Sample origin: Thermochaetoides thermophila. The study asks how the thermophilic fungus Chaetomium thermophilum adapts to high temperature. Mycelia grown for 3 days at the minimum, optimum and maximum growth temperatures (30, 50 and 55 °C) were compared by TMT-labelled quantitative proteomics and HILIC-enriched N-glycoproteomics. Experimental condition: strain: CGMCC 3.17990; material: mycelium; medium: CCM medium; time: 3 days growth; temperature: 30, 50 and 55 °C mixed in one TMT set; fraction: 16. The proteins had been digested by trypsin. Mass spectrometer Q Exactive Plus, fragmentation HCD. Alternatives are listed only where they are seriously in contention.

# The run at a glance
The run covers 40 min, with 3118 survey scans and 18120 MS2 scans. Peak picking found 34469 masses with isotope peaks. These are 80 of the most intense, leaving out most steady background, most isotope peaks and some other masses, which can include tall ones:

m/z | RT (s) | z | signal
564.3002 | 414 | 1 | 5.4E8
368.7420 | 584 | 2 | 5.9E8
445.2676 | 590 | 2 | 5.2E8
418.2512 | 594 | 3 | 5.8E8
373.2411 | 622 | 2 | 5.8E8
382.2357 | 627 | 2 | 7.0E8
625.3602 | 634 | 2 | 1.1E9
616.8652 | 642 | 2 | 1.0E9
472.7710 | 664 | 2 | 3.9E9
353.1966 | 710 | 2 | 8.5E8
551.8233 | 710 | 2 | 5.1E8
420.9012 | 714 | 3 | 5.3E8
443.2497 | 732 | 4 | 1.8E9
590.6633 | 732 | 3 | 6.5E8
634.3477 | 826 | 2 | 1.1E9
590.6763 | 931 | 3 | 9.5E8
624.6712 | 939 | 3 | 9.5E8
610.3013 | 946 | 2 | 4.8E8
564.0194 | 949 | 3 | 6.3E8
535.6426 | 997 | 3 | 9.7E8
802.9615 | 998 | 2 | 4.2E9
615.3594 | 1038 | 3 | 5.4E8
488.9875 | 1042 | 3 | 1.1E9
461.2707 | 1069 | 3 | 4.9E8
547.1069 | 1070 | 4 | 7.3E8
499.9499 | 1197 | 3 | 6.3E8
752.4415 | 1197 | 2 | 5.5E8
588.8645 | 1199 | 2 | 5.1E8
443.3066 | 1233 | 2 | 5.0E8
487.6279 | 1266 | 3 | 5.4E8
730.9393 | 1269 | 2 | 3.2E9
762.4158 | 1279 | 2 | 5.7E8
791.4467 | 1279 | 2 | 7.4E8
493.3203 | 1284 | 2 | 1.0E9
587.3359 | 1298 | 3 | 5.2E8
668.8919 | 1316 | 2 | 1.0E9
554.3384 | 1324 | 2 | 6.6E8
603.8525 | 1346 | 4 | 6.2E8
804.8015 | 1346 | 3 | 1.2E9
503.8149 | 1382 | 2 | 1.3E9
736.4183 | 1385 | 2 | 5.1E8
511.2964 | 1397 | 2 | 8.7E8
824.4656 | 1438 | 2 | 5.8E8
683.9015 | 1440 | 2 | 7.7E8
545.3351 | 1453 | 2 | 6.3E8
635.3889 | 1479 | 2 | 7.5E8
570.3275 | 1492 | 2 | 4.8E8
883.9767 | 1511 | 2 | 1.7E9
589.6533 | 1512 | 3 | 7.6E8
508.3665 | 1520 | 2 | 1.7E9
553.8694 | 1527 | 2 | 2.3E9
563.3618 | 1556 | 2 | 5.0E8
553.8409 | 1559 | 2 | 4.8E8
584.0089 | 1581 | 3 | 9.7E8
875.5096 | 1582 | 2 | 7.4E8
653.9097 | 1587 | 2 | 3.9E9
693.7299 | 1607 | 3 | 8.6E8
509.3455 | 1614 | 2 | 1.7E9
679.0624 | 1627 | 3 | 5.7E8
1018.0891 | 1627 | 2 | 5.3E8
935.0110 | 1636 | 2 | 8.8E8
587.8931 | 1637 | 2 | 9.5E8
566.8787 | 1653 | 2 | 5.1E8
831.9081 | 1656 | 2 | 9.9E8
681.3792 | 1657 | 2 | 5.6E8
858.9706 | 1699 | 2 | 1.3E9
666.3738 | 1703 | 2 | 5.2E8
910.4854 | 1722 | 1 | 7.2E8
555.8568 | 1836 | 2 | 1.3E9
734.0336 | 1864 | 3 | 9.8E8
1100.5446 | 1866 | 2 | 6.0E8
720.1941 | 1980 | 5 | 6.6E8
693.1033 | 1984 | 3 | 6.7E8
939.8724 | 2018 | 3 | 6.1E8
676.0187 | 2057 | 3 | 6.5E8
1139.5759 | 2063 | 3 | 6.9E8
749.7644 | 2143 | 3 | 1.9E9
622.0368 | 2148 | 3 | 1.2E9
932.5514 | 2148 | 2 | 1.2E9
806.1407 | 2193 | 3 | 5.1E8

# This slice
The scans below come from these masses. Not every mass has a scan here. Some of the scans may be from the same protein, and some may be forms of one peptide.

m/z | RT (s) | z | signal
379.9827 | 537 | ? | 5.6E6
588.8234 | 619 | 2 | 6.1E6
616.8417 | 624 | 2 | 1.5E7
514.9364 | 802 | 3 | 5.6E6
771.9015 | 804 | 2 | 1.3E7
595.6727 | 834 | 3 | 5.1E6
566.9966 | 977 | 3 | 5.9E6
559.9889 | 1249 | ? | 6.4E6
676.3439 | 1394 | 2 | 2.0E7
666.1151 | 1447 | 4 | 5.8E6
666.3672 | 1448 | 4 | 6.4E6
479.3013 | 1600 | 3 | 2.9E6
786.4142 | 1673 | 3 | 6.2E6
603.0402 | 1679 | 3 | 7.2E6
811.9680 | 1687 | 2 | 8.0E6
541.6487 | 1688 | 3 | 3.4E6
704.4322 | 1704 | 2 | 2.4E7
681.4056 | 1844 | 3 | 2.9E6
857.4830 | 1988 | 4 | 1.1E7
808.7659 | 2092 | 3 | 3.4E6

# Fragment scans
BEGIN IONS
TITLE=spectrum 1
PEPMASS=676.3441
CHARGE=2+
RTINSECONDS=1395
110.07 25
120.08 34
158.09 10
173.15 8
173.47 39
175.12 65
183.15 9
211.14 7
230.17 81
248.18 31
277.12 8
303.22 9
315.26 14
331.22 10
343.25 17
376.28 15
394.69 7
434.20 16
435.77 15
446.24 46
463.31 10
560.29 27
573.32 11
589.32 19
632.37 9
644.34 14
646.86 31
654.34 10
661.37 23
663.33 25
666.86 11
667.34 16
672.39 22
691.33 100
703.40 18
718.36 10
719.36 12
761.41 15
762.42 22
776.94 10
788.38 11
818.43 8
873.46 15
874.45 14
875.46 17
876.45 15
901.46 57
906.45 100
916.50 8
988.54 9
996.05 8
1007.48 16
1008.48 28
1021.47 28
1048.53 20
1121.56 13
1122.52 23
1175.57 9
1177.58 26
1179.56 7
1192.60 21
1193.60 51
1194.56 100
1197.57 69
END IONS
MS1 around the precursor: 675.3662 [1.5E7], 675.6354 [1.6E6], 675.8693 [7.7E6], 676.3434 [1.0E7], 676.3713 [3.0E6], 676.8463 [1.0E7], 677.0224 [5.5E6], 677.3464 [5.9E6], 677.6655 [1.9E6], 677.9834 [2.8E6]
Candidates, best first:
  [+229.1629]-TDGGMPLFER [99%]
Peaks accounted for:
mz,ion
120.08,immonium F
158.09,y1-17
175.12,y1
230.17,tag ion
303.22,a1
331.22,b1
434.20,y3-17
446.24,b2
560.29,b4
644.34,y5-17
661.37,y5
663.33,a5
667.34,prec-18^2
691.33,b5
788.38,b6
873.46,a7
901.46,b7
906.45,y8
1021.47,y9
1048.53,b8
1177.58,b9
Probable second peptide in the scan: [+229.1629]-LMDEVGLSTR (2+), giving b3 589.32, y6 632.37, b4 718.36, y7 761.41, b6 874.45, y9 1007.48

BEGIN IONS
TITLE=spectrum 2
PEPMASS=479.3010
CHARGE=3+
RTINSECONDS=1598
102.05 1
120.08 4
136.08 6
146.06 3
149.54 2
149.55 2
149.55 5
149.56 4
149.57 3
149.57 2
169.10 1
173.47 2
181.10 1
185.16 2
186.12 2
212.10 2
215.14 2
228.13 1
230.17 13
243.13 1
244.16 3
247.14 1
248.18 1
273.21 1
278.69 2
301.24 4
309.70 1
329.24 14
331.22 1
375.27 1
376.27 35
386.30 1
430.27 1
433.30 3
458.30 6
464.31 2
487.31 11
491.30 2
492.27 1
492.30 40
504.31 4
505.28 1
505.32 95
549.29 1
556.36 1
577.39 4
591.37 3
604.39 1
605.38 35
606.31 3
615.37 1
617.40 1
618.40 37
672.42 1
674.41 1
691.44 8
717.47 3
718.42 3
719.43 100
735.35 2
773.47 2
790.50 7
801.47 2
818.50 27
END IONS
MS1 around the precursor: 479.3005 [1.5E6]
Candidates, best first:
  [+229.1629]-VYLNVIEK[+229.1629] [99%]
Peaks accounted for:
mz,ion
102.05,immonium E
136.08,immonium Y
215.14,int. IE-28
228.13,int. LN
230.17,tag ion
243.13,int. IE
244.16,y2-18^2
301.24,a1
309.70,y3^2
329.24,b1
376.27,y1
464.31,a2
487.31,y2-18
492.30,b2
505.32,y2
577.39,a3
605.38,b3
618.40,y3
691.44,a4
717.47,y4
719.43,b4
790.50,a5
801.47,b5-17
818.50,b5

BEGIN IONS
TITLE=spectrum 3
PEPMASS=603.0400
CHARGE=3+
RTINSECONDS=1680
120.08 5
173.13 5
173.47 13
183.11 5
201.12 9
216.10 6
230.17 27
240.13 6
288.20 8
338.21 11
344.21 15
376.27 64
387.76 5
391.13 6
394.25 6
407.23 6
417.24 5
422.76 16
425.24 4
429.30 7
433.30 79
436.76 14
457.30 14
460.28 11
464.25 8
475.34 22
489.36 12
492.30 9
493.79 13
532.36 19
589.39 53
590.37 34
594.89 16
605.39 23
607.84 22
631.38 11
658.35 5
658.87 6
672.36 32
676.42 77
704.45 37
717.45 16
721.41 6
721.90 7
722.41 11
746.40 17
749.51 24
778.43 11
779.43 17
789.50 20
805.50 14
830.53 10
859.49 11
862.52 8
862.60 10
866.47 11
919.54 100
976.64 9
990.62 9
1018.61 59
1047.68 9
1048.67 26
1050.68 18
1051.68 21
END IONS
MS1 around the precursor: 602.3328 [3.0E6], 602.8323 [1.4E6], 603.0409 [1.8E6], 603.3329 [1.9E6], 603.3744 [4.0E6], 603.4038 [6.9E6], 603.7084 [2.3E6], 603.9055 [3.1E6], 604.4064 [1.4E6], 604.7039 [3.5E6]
Candidates, best first:
  [+229.1629]-YVLVTGGVISGVGK[+229.1629] [99%]
Peaks accounted for:
mz,ion
173.13,int. VT-28
183.11,int. VT-18
201.12,int. VT
216.10,int. TGG
230.17,tag ion
376.27,y1
433.30,y2
492.30,b2
532.36,y3
589.39,y4
605.39,b3
676.42,y5
704.45,b4
789.50,y6
805.50,b5
862.52,b6
919.54,b7
990.62,a8
1018.61,b8

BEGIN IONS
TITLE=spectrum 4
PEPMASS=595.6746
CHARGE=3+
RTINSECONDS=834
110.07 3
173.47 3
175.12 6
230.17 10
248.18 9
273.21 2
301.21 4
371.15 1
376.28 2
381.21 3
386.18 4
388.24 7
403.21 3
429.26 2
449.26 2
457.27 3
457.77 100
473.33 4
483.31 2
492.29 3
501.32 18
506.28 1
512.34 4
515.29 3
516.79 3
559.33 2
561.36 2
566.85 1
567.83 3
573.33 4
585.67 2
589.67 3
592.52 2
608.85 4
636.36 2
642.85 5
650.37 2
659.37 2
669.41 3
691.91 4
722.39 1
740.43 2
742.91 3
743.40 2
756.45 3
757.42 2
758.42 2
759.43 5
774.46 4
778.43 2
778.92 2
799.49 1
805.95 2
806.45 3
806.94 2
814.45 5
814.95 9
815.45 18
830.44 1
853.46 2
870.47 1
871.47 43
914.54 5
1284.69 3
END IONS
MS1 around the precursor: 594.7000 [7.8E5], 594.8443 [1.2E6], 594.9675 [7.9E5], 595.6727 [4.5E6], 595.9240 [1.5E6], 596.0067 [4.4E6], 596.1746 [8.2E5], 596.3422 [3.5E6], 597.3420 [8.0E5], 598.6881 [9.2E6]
Candidates, best first:
  [+229.1629]-ASLPASN[+0.9840]GPK[+229.1629]PMR [99%]
Peaks accounted for:
mz,ion
175.12,y1
230.17,tag ion
273.21,a1
301.21,b1
371.15,int. PASN[+0.9840]
386.18,y3-17
388.24,b2
403.21,y3
429.26,y5^2
449.26,y6-17^2
457.77,y6^2
473.33,a3
483.31,b3-18
501.32,b3
512.34,int. GPK[+229.1629]
515.29,y7^2
589.67,prec-18^3
642.85,y10^2
669.41,b5
691.91,b10^2
740.43,b11^2
742.91,y12^2
756.45,b6
805.95,b12^2
806.45,b12^2 13C
853.46,b7-18
871.47,b7
914.54,y6
1284.69,y10

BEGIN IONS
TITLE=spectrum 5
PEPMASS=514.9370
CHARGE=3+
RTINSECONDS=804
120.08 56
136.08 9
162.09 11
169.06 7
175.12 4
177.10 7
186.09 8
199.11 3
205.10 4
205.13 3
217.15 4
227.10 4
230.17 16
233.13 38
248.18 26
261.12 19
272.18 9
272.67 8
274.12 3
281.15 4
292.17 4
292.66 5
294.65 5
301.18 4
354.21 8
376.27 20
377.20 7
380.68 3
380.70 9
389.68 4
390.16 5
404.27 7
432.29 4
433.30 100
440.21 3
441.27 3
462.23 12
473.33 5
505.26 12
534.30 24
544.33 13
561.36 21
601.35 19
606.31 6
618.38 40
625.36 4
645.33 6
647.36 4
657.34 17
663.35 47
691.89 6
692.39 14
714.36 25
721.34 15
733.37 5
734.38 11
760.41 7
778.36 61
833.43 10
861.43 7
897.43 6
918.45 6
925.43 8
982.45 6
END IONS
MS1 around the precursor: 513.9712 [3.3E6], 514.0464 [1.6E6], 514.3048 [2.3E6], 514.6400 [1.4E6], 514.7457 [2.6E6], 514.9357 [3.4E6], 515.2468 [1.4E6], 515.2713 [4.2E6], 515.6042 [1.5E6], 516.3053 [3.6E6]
Candidates, best first:
  [+229.1629]-M[+15.9949]QTDGFGQGK[+229.1629] [99%]
Peaks accounted for:
mz,ion
120.08,immonium F
177.10,int. GF-28
186.09,int. GQ
205.10,int. GF
217.15,y2^2
230.17,tag ion
272.67,y3-17^2
301.18,y4-17^2
376.27,y1
377.20,b1
433.30,y2
441.27,b2-64
505.26,b2
544.33,y3-17
561.36,y3
601.35,y4-17
606.31,b3
618.38,y4
657.34,b4-64
714.36,b5-64
721.34,b4
778.36,b5
861.43,b6-64
897.43,a6
918.45,b7-64
925.43,b6
982.45,b7

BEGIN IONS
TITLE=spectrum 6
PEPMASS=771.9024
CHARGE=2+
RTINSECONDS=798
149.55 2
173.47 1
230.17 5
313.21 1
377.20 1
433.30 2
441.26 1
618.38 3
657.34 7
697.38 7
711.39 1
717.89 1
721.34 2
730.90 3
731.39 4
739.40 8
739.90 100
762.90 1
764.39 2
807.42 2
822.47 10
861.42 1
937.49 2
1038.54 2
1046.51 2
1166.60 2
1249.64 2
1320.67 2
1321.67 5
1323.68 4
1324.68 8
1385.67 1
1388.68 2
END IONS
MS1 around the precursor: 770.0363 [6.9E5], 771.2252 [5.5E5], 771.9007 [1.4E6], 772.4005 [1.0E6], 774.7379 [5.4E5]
Same neutral mass as scan 5, at another charge and at about the same time. Shared peaks include scan 5's b1, b4, y2 and y4.
Candidates, best first:
  [+229.1629]-M[+15.9949]QTDGFGQGK[+229.1629] [90%]
Peaks accounted for:
mz,ion
230.17,tag ion
377.20,b1
433.30,y2
441.26,b2-64
618.38,y4
657.34,b4-64
721.34,b4
739.90,prec-64^2
762.90,prec-18^2
822.47,y6
861.42,b6-64
937.49,y7
1038.54,y8
1046.51,b8-64
1166.60,y9

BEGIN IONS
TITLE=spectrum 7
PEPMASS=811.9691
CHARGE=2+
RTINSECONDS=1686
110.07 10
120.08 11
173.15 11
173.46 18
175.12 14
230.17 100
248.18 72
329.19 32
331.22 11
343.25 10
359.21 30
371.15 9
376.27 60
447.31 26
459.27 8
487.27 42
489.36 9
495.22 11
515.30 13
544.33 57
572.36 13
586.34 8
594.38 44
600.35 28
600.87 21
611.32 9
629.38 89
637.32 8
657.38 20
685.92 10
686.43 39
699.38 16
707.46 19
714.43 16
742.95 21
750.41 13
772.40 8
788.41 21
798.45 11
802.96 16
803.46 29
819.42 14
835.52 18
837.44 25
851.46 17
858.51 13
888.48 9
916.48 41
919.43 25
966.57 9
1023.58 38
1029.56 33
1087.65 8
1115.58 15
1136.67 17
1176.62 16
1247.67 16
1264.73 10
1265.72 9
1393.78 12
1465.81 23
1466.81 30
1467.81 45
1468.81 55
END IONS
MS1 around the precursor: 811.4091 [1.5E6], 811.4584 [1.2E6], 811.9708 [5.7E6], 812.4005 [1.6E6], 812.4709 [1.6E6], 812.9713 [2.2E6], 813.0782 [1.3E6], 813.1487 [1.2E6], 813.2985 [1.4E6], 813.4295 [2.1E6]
Candidates, best first:
  [+229.1629]-EQLGMQIFAK[+229.1629] [99%]
Peaks accounted for:
mz,ion
120.08,immonium F
230.17,tag ion
331.22,a1
359.21,b1
376.27,y1
447.31,y2
459.27,a2
487.27,b2
572.36,a3
594.38,y3
600.35,b3
629.38,a4
657.38,b4
707.46,y4
788.41,b5
802.96,prec-18^2
803.46,prec-17^2
835.52,y5
888.48,a6
916.48,b6
966.57,y6
1023.58,y7
1029.56,b7
1136.67,y8
1176.62,b8
1247.67,b9
1264.73,y9

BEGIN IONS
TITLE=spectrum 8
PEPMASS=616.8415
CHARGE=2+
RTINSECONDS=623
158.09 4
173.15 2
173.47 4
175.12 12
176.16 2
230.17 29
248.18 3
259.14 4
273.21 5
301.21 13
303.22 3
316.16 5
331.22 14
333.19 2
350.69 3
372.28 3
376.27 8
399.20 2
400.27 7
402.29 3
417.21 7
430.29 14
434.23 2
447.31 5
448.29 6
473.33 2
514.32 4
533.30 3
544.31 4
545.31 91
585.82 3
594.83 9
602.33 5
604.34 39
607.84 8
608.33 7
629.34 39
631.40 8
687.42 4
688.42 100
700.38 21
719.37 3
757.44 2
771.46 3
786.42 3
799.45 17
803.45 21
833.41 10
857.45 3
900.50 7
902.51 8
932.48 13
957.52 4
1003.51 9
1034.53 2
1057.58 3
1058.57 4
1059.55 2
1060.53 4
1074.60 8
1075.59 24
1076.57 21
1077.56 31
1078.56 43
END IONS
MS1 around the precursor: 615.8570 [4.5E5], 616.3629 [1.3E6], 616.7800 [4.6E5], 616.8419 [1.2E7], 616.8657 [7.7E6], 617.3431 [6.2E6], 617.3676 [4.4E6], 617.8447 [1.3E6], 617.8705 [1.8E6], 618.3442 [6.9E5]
Candidates, best first:
  [+229.1629]-AVNDAVTGTR [99%]
Peaks accounted for:
mz,ion
158.09,y1-17
175.12,y1
230.17,tag ion
259.14,y2-17
273.21,a1
301.21,b1
316.16,y3-17
333.19,y3
372.28,a2
400.27,b2
417.21,y8^2
434.23,y4
514.32,b3
533.30,y5
604.34,y6
607.84,prec-18^2
608.33,prec-17^2
629.34,b4
700.38,b5
719.37,y7
771.46,a6
799.45,b6
833.41,y8
900.50,b7
932.48,y9
957.52,b8
1058.57,b9
Probable second peptide in the scan: [+229.1629]-TVDGPSAK[+229.1629] (2+), giving y1 376.27, b2 430.29, y2 447.31, b3 545.31, b4 602.33, y4 631.40, y5 688.42, b6 786.42, y6 803.45, b7 857.45, y7 902.51

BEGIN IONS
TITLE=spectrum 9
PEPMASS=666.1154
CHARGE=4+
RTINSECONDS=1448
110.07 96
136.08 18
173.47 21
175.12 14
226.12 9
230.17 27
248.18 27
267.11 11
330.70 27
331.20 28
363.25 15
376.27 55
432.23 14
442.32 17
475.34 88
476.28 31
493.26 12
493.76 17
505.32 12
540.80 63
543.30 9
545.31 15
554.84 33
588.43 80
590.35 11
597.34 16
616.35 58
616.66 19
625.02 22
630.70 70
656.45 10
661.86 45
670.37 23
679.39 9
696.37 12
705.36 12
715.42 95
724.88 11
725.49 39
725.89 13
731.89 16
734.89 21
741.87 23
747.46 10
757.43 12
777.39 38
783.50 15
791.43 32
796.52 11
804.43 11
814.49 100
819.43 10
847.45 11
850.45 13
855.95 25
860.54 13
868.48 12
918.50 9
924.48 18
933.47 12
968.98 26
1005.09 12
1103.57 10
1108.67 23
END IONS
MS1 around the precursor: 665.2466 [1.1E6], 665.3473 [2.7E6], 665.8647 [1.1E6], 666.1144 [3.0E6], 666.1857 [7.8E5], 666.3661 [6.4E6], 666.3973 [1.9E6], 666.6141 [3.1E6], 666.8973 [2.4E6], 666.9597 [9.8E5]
Candidates, best first:
  [+229.1629]-SDIAVVHELEC[+57.0215]APTNAHLVK[+229.1629] [99%]
Peaks accounted for:
mz,ion
110.07,immonium H
230.17,tag ion
267.11,int. HE
363.25,y4^2
376.27,y1
432.23,b2
475.34,y2
476.28,b7^2
540.80,b8^2
545.31,b3
554.84,y8^2
588.43,y3
590.35,y9^2
597.34,b9^2
616.35,b4
616.66,y14^3
661.86,b10^2
670.37,y10^2
715.42,b5
725.49,y4
725.89,y11-18^2
734.89,y11^2
741.87,b11^2
777.39,b12^2
791.43,y12^2
796.52,y5
814.49,b6
855.95,y13^2
924.48,y14^2
933.47,b15^2
968.98,b16^2
1108.67,y8

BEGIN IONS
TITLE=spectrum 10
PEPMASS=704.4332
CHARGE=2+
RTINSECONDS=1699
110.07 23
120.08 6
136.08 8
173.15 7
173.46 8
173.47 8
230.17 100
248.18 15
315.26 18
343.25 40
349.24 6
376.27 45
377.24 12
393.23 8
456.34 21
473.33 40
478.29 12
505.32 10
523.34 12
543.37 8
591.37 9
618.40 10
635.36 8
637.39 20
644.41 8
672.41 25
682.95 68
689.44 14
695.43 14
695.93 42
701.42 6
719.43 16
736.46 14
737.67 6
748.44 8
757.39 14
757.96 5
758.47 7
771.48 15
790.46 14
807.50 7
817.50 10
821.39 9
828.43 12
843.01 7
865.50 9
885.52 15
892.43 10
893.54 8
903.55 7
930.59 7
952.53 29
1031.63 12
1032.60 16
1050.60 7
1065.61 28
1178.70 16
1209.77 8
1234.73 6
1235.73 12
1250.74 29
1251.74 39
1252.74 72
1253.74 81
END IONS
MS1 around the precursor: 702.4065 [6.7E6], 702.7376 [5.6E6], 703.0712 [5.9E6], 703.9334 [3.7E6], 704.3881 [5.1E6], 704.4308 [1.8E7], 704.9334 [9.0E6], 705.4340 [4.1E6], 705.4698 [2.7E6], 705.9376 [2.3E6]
Candidates, best first:
  [+229.1629]-LLSEVNFK[+229.1629] [98%]
Peaks accounted for:
mz,ion
120.08,immonium F
230.17,tag ion
315.26,a1
343.25,b1
376.27,y1
456.34,b2
523.34,y2
543.37,b3
637.39,y3
644.41,a4
672.41,b4
695.43,prec-18^2
719.43,y4-17
736.46,y4
771.48,b5
865.50,y5
885.52,b6
952.53,y6
1032.60,b7
1065.61,y7

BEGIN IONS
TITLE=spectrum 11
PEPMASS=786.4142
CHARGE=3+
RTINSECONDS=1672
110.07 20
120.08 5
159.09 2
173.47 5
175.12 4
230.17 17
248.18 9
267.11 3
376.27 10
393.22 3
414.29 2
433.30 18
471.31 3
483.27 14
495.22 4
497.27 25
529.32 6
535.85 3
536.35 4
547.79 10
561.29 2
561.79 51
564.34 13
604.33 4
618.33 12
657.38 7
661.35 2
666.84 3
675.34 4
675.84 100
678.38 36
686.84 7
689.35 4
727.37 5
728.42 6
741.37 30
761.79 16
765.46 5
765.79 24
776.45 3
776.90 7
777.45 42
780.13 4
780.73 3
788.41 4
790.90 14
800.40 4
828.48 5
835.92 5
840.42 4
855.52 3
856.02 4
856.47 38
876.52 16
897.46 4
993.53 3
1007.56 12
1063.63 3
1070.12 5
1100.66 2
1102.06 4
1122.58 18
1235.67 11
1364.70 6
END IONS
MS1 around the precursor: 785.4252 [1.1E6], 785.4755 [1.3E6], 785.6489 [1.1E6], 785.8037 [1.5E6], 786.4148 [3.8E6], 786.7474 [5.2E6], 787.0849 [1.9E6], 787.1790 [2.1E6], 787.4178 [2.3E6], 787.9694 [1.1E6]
Candidates, best first:
  [+229.1629]-EAVQAGAHEIDMVVNMGK[+229.1629] [99%]
Peaks accounted for:
mz,ion
110.07,immonium H
230.17,tag ion
267.11,int. HE
376.27,y1
433.30,y2
495.22,int. HEID
497.27,b8^2
529.32,b3
561.79,b9^2
564.34,y3
618.33,b10^2
657.38,b4
661.35,y4-17
666.84,b11-18^2
675.84,b11^2
678.38,y4
728.42,b5
741.37,b12^2
777.45,y5
780.73,prec-17^3
790.90,b13^2
828.48,a7
856.47,b7
876.52,y6
897.46,b15^2
993.53,b8
1007.56,y7
1122.58,b9
1235.67,b10
1364.70,y10

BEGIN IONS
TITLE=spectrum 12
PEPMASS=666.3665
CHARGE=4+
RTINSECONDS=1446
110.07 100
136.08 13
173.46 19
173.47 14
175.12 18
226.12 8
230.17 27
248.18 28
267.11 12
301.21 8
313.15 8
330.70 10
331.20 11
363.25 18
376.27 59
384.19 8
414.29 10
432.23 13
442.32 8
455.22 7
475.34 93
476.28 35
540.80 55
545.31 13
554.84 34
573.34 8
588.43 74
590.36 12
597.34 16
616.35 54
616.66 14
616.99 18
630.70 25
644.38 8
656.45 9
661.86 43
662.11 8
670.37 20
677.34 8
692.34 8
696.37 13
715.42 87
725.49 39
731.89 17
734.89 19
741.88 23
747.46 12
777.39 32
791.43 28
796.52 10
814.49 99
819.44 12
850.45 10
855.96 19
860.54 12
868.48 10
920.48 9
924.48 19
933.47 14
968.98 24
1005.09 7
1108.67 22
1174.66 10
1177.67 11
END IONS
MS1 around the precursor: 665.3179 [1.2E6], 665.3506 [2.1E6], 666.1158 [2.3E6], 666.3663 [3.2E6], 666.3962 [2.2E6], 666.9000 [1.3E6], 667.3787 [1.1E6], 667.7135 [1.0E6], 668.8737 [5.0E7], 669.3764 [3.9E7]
Candidates, best first:
  [+229.1629]-SDIAVVHELEC[+57.0215]APTNAHLVK[+229.1629] with an M+1 precursor [99%]
Peaks accounted for:
mz,ion
110.07,immonium H
230.17,tag ion
267.11,int. HE
313.15,int. PTN
363.25,y4^2
376.27,y1
384.19,int. APTN
432.23,b2
475.34,y2
476.28,b7^2
540.80,b8^2
545.31,b3
554.84,y8^2
588.43,y3
590.36,y9^2
597.34,b9^2
616.35,b4
616.66,y14^3
616.99,y14^3 13C
661.86,b10^2
670.37,y10^2
715.42,b5
725.49,y4
734.89,y11^2
741.88,b11^2
777.39,b12^2
791.43,y12^2
796.52,y5
814.49,b6
855.96,y13^2
924.48,y14^2
933.47,b15^2
968.98,b16^2
1108.67,y8

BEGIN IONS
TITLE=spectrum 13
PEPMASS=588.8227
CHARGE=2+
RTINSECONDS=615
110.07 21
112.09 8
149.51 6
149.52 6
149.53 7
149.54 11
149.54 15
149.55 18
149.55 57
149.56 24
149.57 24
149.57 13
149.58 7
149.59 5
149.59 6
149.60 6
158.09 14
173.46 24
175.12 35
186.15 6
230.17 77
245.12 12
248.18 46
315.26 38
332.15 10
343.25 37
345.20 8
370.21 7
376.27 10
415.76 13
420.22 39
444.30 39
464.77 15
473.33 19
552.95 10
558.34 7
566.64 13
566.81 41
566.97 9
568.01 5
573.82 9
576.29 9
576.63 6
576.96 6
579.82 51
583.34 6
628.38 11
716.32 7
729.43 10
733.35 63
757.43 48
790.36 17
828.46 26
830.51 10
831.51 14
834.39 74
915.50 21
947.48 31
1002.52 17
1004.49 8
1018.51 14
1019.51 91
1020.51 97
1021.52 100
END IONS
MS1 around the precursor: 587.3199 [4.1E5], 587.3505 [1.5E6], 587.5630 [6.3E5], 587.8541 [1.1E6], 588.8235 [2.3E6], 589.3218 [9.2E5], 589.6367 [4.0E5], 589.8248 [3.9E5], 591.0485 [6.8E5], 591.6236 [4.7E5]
Candidates, best first:
  [+229.1629]-ITPSEASSR [99%]
Peaks accounted for:
mz,ion
112.09,immonium R-17
158.09,y1-17
175.12,y1
230.17,tag ion
245.12,y2-17
315.26,a1
332.15,y3-17
343.25,b1
420.22,y4
444.30,b2
579.82,prec-18^2
628.38,b4
716.32,y7-17
729.43,a5
733.35,y7
757.43,b5
828.46,b6
834.39,y8
915.50,b7
1002.52,b8

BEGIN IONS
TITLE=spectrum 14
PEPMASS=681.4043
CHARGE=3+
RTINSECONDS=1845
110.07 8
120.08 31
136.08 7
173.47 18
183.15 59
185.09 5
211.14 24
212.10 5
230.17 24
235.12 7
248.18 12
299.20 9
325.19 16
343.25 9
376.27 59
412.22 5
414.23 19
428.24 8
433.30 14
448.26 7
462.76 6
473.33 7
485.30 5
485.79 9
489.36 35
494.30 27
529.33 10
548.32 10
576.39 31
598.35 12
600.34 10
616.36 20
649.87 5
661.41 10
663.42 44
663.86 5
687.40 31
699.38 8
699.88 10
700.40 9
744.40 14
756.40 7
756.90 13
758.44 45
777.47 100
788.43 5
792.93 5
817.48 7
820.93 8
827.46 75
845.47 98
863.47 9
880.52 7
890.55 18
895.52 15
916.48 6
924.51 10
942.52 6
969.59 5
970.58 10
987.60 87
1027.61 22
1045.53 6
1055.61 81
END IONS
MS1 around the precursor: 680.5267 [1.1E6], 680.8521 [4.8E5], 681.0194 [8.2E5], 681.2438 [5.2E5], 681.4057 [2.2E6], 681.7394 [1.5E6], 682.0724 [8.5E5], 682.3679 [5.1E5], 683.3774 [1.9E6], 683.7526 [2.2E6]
Candidates, best first:
  [+229.1629]-LWSAASPIPINSSIK[+229.1629] [99%]
Peaks accounted for:
mz,ion
183.15,int. PI-28
185.09,int. SP
211.14,int. PI
230.17,tag ion
325.19,int. PIN
343.25,b1
376.27,y1
412.22,int. PINS
485.30,y7-18^2
485.79,y7-17^2
489.36,y2
494.30,y7^2
529.33,b2
576.39,y3
616.36,b3
663.42,y4
687.40,b4
758.44,b5
777.47,y5
817.48,a6
827.46,b6-18
845.47,b6
890.55,y6
924.51,b7-18
942.52,b7
969.59,y7-18
987.60,y7
1027.61,a8
1055.61,b8

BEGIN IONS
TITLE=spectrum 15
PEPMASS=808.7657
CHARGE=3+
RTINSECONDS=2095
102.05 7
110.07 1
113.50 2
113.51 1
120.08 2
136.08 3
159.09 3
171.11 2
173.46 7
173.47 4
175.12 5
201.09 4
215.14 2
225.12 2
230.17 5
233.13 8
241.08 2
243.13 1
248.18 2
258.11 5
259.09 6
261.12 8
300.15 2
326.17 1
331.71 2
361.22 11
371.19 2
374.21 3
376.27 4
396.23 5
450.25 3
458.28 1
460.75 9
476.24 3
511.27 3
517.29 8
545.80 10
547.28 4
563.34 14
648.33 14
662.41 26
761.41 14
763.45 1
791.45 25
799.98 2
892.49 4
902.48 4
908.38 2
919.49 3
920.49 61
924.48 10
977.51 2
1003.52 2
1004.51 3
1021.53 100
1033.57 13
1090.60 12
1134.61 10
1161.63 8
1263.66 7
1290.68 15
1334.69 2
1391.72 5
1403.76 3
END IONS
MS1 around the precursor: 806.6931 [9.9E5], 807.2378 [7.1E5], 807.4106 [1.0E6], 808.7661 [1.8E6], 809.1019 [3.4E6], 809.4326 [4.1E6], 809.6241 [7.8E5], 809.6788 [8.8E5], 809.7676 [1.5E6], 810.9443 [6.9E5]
Candidates, best first:
  [+229.1629]-GYLVEELGAELPYITADSVR [99%]
Peaks accounted for:
mz,ion
102.05,immonium E
136.08,immonium Y
171.11,int. LG
175.12,y1
201.09,int. AE
215.14,int. IT
225.12,int. EL-18
230.17,tag ion
233.13,int. PY-28
241.08,int. EE-18
243.13,int. EL
258.11,int. GAE
259.09,int. EE
261.12,int. PY
300.15,int. ELG
361.22,y3
371.19,int. ELGA
374.21,int. LPY
450.25,b2
476.24,y4
511.27,y9^2
547.28,y5
563.34,b3
648.33,y6
662.41,b4
761.41,y7
763.45,a5
791.45,b5
892.49,a6
902.48,b6-18
920.49,b6
924.48,y8
1003.52,y9-18
1004.51,y9-17
1021.53,y9
1033.57,b7
1090.60,b8
1134.61,y10
1161.63,b9
1263.66,y11
1290.68,b10
1334.69,y12
1391.72,y13
1403.76,b11

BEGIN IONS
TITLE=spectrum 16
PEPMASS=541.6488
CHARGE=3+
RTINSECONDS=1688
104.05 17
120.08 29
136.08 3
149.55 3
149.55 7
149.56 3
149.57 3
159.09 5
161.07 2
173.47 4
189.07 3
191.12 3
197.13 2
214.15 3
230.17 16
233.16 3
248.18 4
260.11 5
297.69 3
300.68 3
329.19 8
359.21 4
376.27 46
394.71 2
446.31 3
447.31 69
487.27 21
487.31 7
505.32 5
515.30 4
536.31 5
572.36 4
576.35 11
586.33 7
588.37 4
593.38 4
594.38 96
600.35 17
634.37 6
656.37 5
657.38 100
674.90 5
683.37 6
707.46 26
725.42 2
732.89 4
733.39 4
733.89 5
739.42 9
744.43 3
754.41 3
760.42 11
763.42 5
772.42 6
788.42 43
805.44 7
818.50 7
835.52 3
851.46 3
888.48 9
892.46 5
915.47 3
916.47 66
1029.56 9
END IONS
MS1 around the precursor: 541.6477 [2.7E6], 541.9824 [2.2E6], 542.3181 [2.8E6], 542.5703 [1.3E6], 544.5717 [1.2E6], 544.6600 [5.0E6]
Same neutral mass as scan 7, in a different charge state and at about the same time. Recurring here: that scan's b5, b6, b7, y1, y2, y3, y4 and y5.
Candidates, best first:
  [+229.1629]-EQLGMQIFAK[+229.1629] [99%]
Peaks accounted for:
mz,ion
104.05,immonium M
120.08,immonium F
161.07,int. GM-28
189.07,int. GM
230.17,tag ion
260.11,int. MQ
297.69,y3^2
359.21,b1
376.27,y1
447.31,y2
487.27,b2
572.36,a3
594.38,y3
600.35,b3
657.38,b4
707.46,y4
760.42,a5
788.42,b5
818.50,y5-17
835.52,y5
888.48,a6
916.47,b6
1029.56,b7

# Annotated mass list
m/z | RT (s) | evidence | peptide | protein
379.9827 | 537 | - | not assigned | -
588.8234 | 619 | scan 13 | [+229.1629]-ITPSEASSR | Ubiquitin carboxyl-terminal hydrolase-like protein (G0S6J3)
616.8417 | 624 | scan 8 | [+229.1629]-AVNDAVTGTR | deoxyribose-phosphate aldolase (G0S2T5)
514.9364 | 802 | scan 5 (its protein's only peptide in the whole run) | [+229.1629]-M[+15.9949]QTDGFGQGK[+229.1629] | Carrier protein (Ymc1)-like protein (G0S278) (rests on one peptide)
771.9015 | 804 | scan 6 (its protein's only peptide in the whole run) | [+229.1629]-M[+15.9949]QTDGFGQGK[+229.1629] | Carrier protein (Ymc1)-like protein (G0S278) (rests on one peptide)
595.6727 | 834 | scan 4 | [+229.1629]-ASLPASN[+0.9840]GPK[+229.1629]PMR | Ubiquitin carboxyl-terminal hydrolase-like protein (G0S6J3)
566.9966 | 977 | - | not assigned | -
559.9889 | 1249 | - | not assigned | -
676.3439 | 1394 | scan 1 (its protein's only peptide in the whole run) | [+229.1629]-TDGGMPLFER | Uncharacterized protein (G0SI16) (rests on one peptide)
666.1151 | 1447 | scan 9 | [+229.1629]-SDIAVVHELEC[+57.0215]APTNAHLVK[+229.1629] | Ubiquitin carboxyl-terminal hydrolase-like protein (G0S6J3)
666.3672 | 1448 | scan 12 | [+229.1629]-SDIAVVHELEC[+57.0215]APTNAHLVK[+229.1629] with an M+1 precursor | Ubiquitin carboxyl-terminal hydrolase-like protein (G0S6J3)
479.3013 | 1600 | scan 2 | [+229.1629]-VYLNVIEK[+229.1629] | CTP synthase (G0RXU2)
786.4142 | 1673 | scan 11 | [+229.1629]-EAVQAGAHEIDMVVNMGK[+229.1629] | deoxyribose-phosphate aldolase (G0S2T5)
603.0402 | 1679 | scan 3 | [+229.1629]-YVLVTGGVISGVGK[+229.1629] | CTP synthase (G0RXU2)
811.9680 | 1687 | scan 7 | [+229.1629]-EQLGMQIFAK[+229.1629] | Ubiquitin carboxyl-terminal hydrolase-like protein (G0S6J3)
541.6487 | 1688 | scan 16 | [+229.1629]-EQLGMQIFAK[+229.1629] | Ubiquitin carboxyl-terminal hydrolase-like protein (G0S6J3)
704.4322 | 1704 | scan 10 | [+229.1629]-LLSEVNFK[+229.1629] | Ubiquitin carboxyl-terminal hydrolase-like protein (G0S6J3)
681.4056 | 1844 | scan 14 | [+229.1629]-LWSAASPIPINSSIK[+229.1629] | Ubiquitin carboxyl-terminal hydrolase-like protein (G0S6J3)
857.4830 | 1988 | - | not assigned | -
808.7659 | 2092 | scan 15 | [+229.1629]-GYLVEELGAELPYITADSVR | Ubiquitin carboxyl-terminal hydrolase-like protein (G0S6J3)

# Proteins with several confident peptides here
- Scans 2 and 3: 2 peptides of CTP synthase (CTHT_0000390, G0RXU2, Chaetomium thermophilum). These scans cover residues 3-16 and 93-100 of its 580 residues.
- Scans 4, 7, 9, 10, 12, 13, 14, 15 and 16: 7 peptides of Ubiquitin carboxyl-terminal hydrolase-like protein (CTHT_0026420, G0S6J3, Chaetomium thermophilum). These scans cover residues 286-295, 407-414, 693-712, 1067-1079, 1542-1556, 2025-2044 and 2083-2091 of its 2887 residues.
- Scans 8 and 11: 2 peptides of deoxyribose-phosphate aldolase (CTHT_0018420, G0S2T5, Chaetomium thermophilum). These scans cover residues 93-110 and 125-134 of its 269 residues.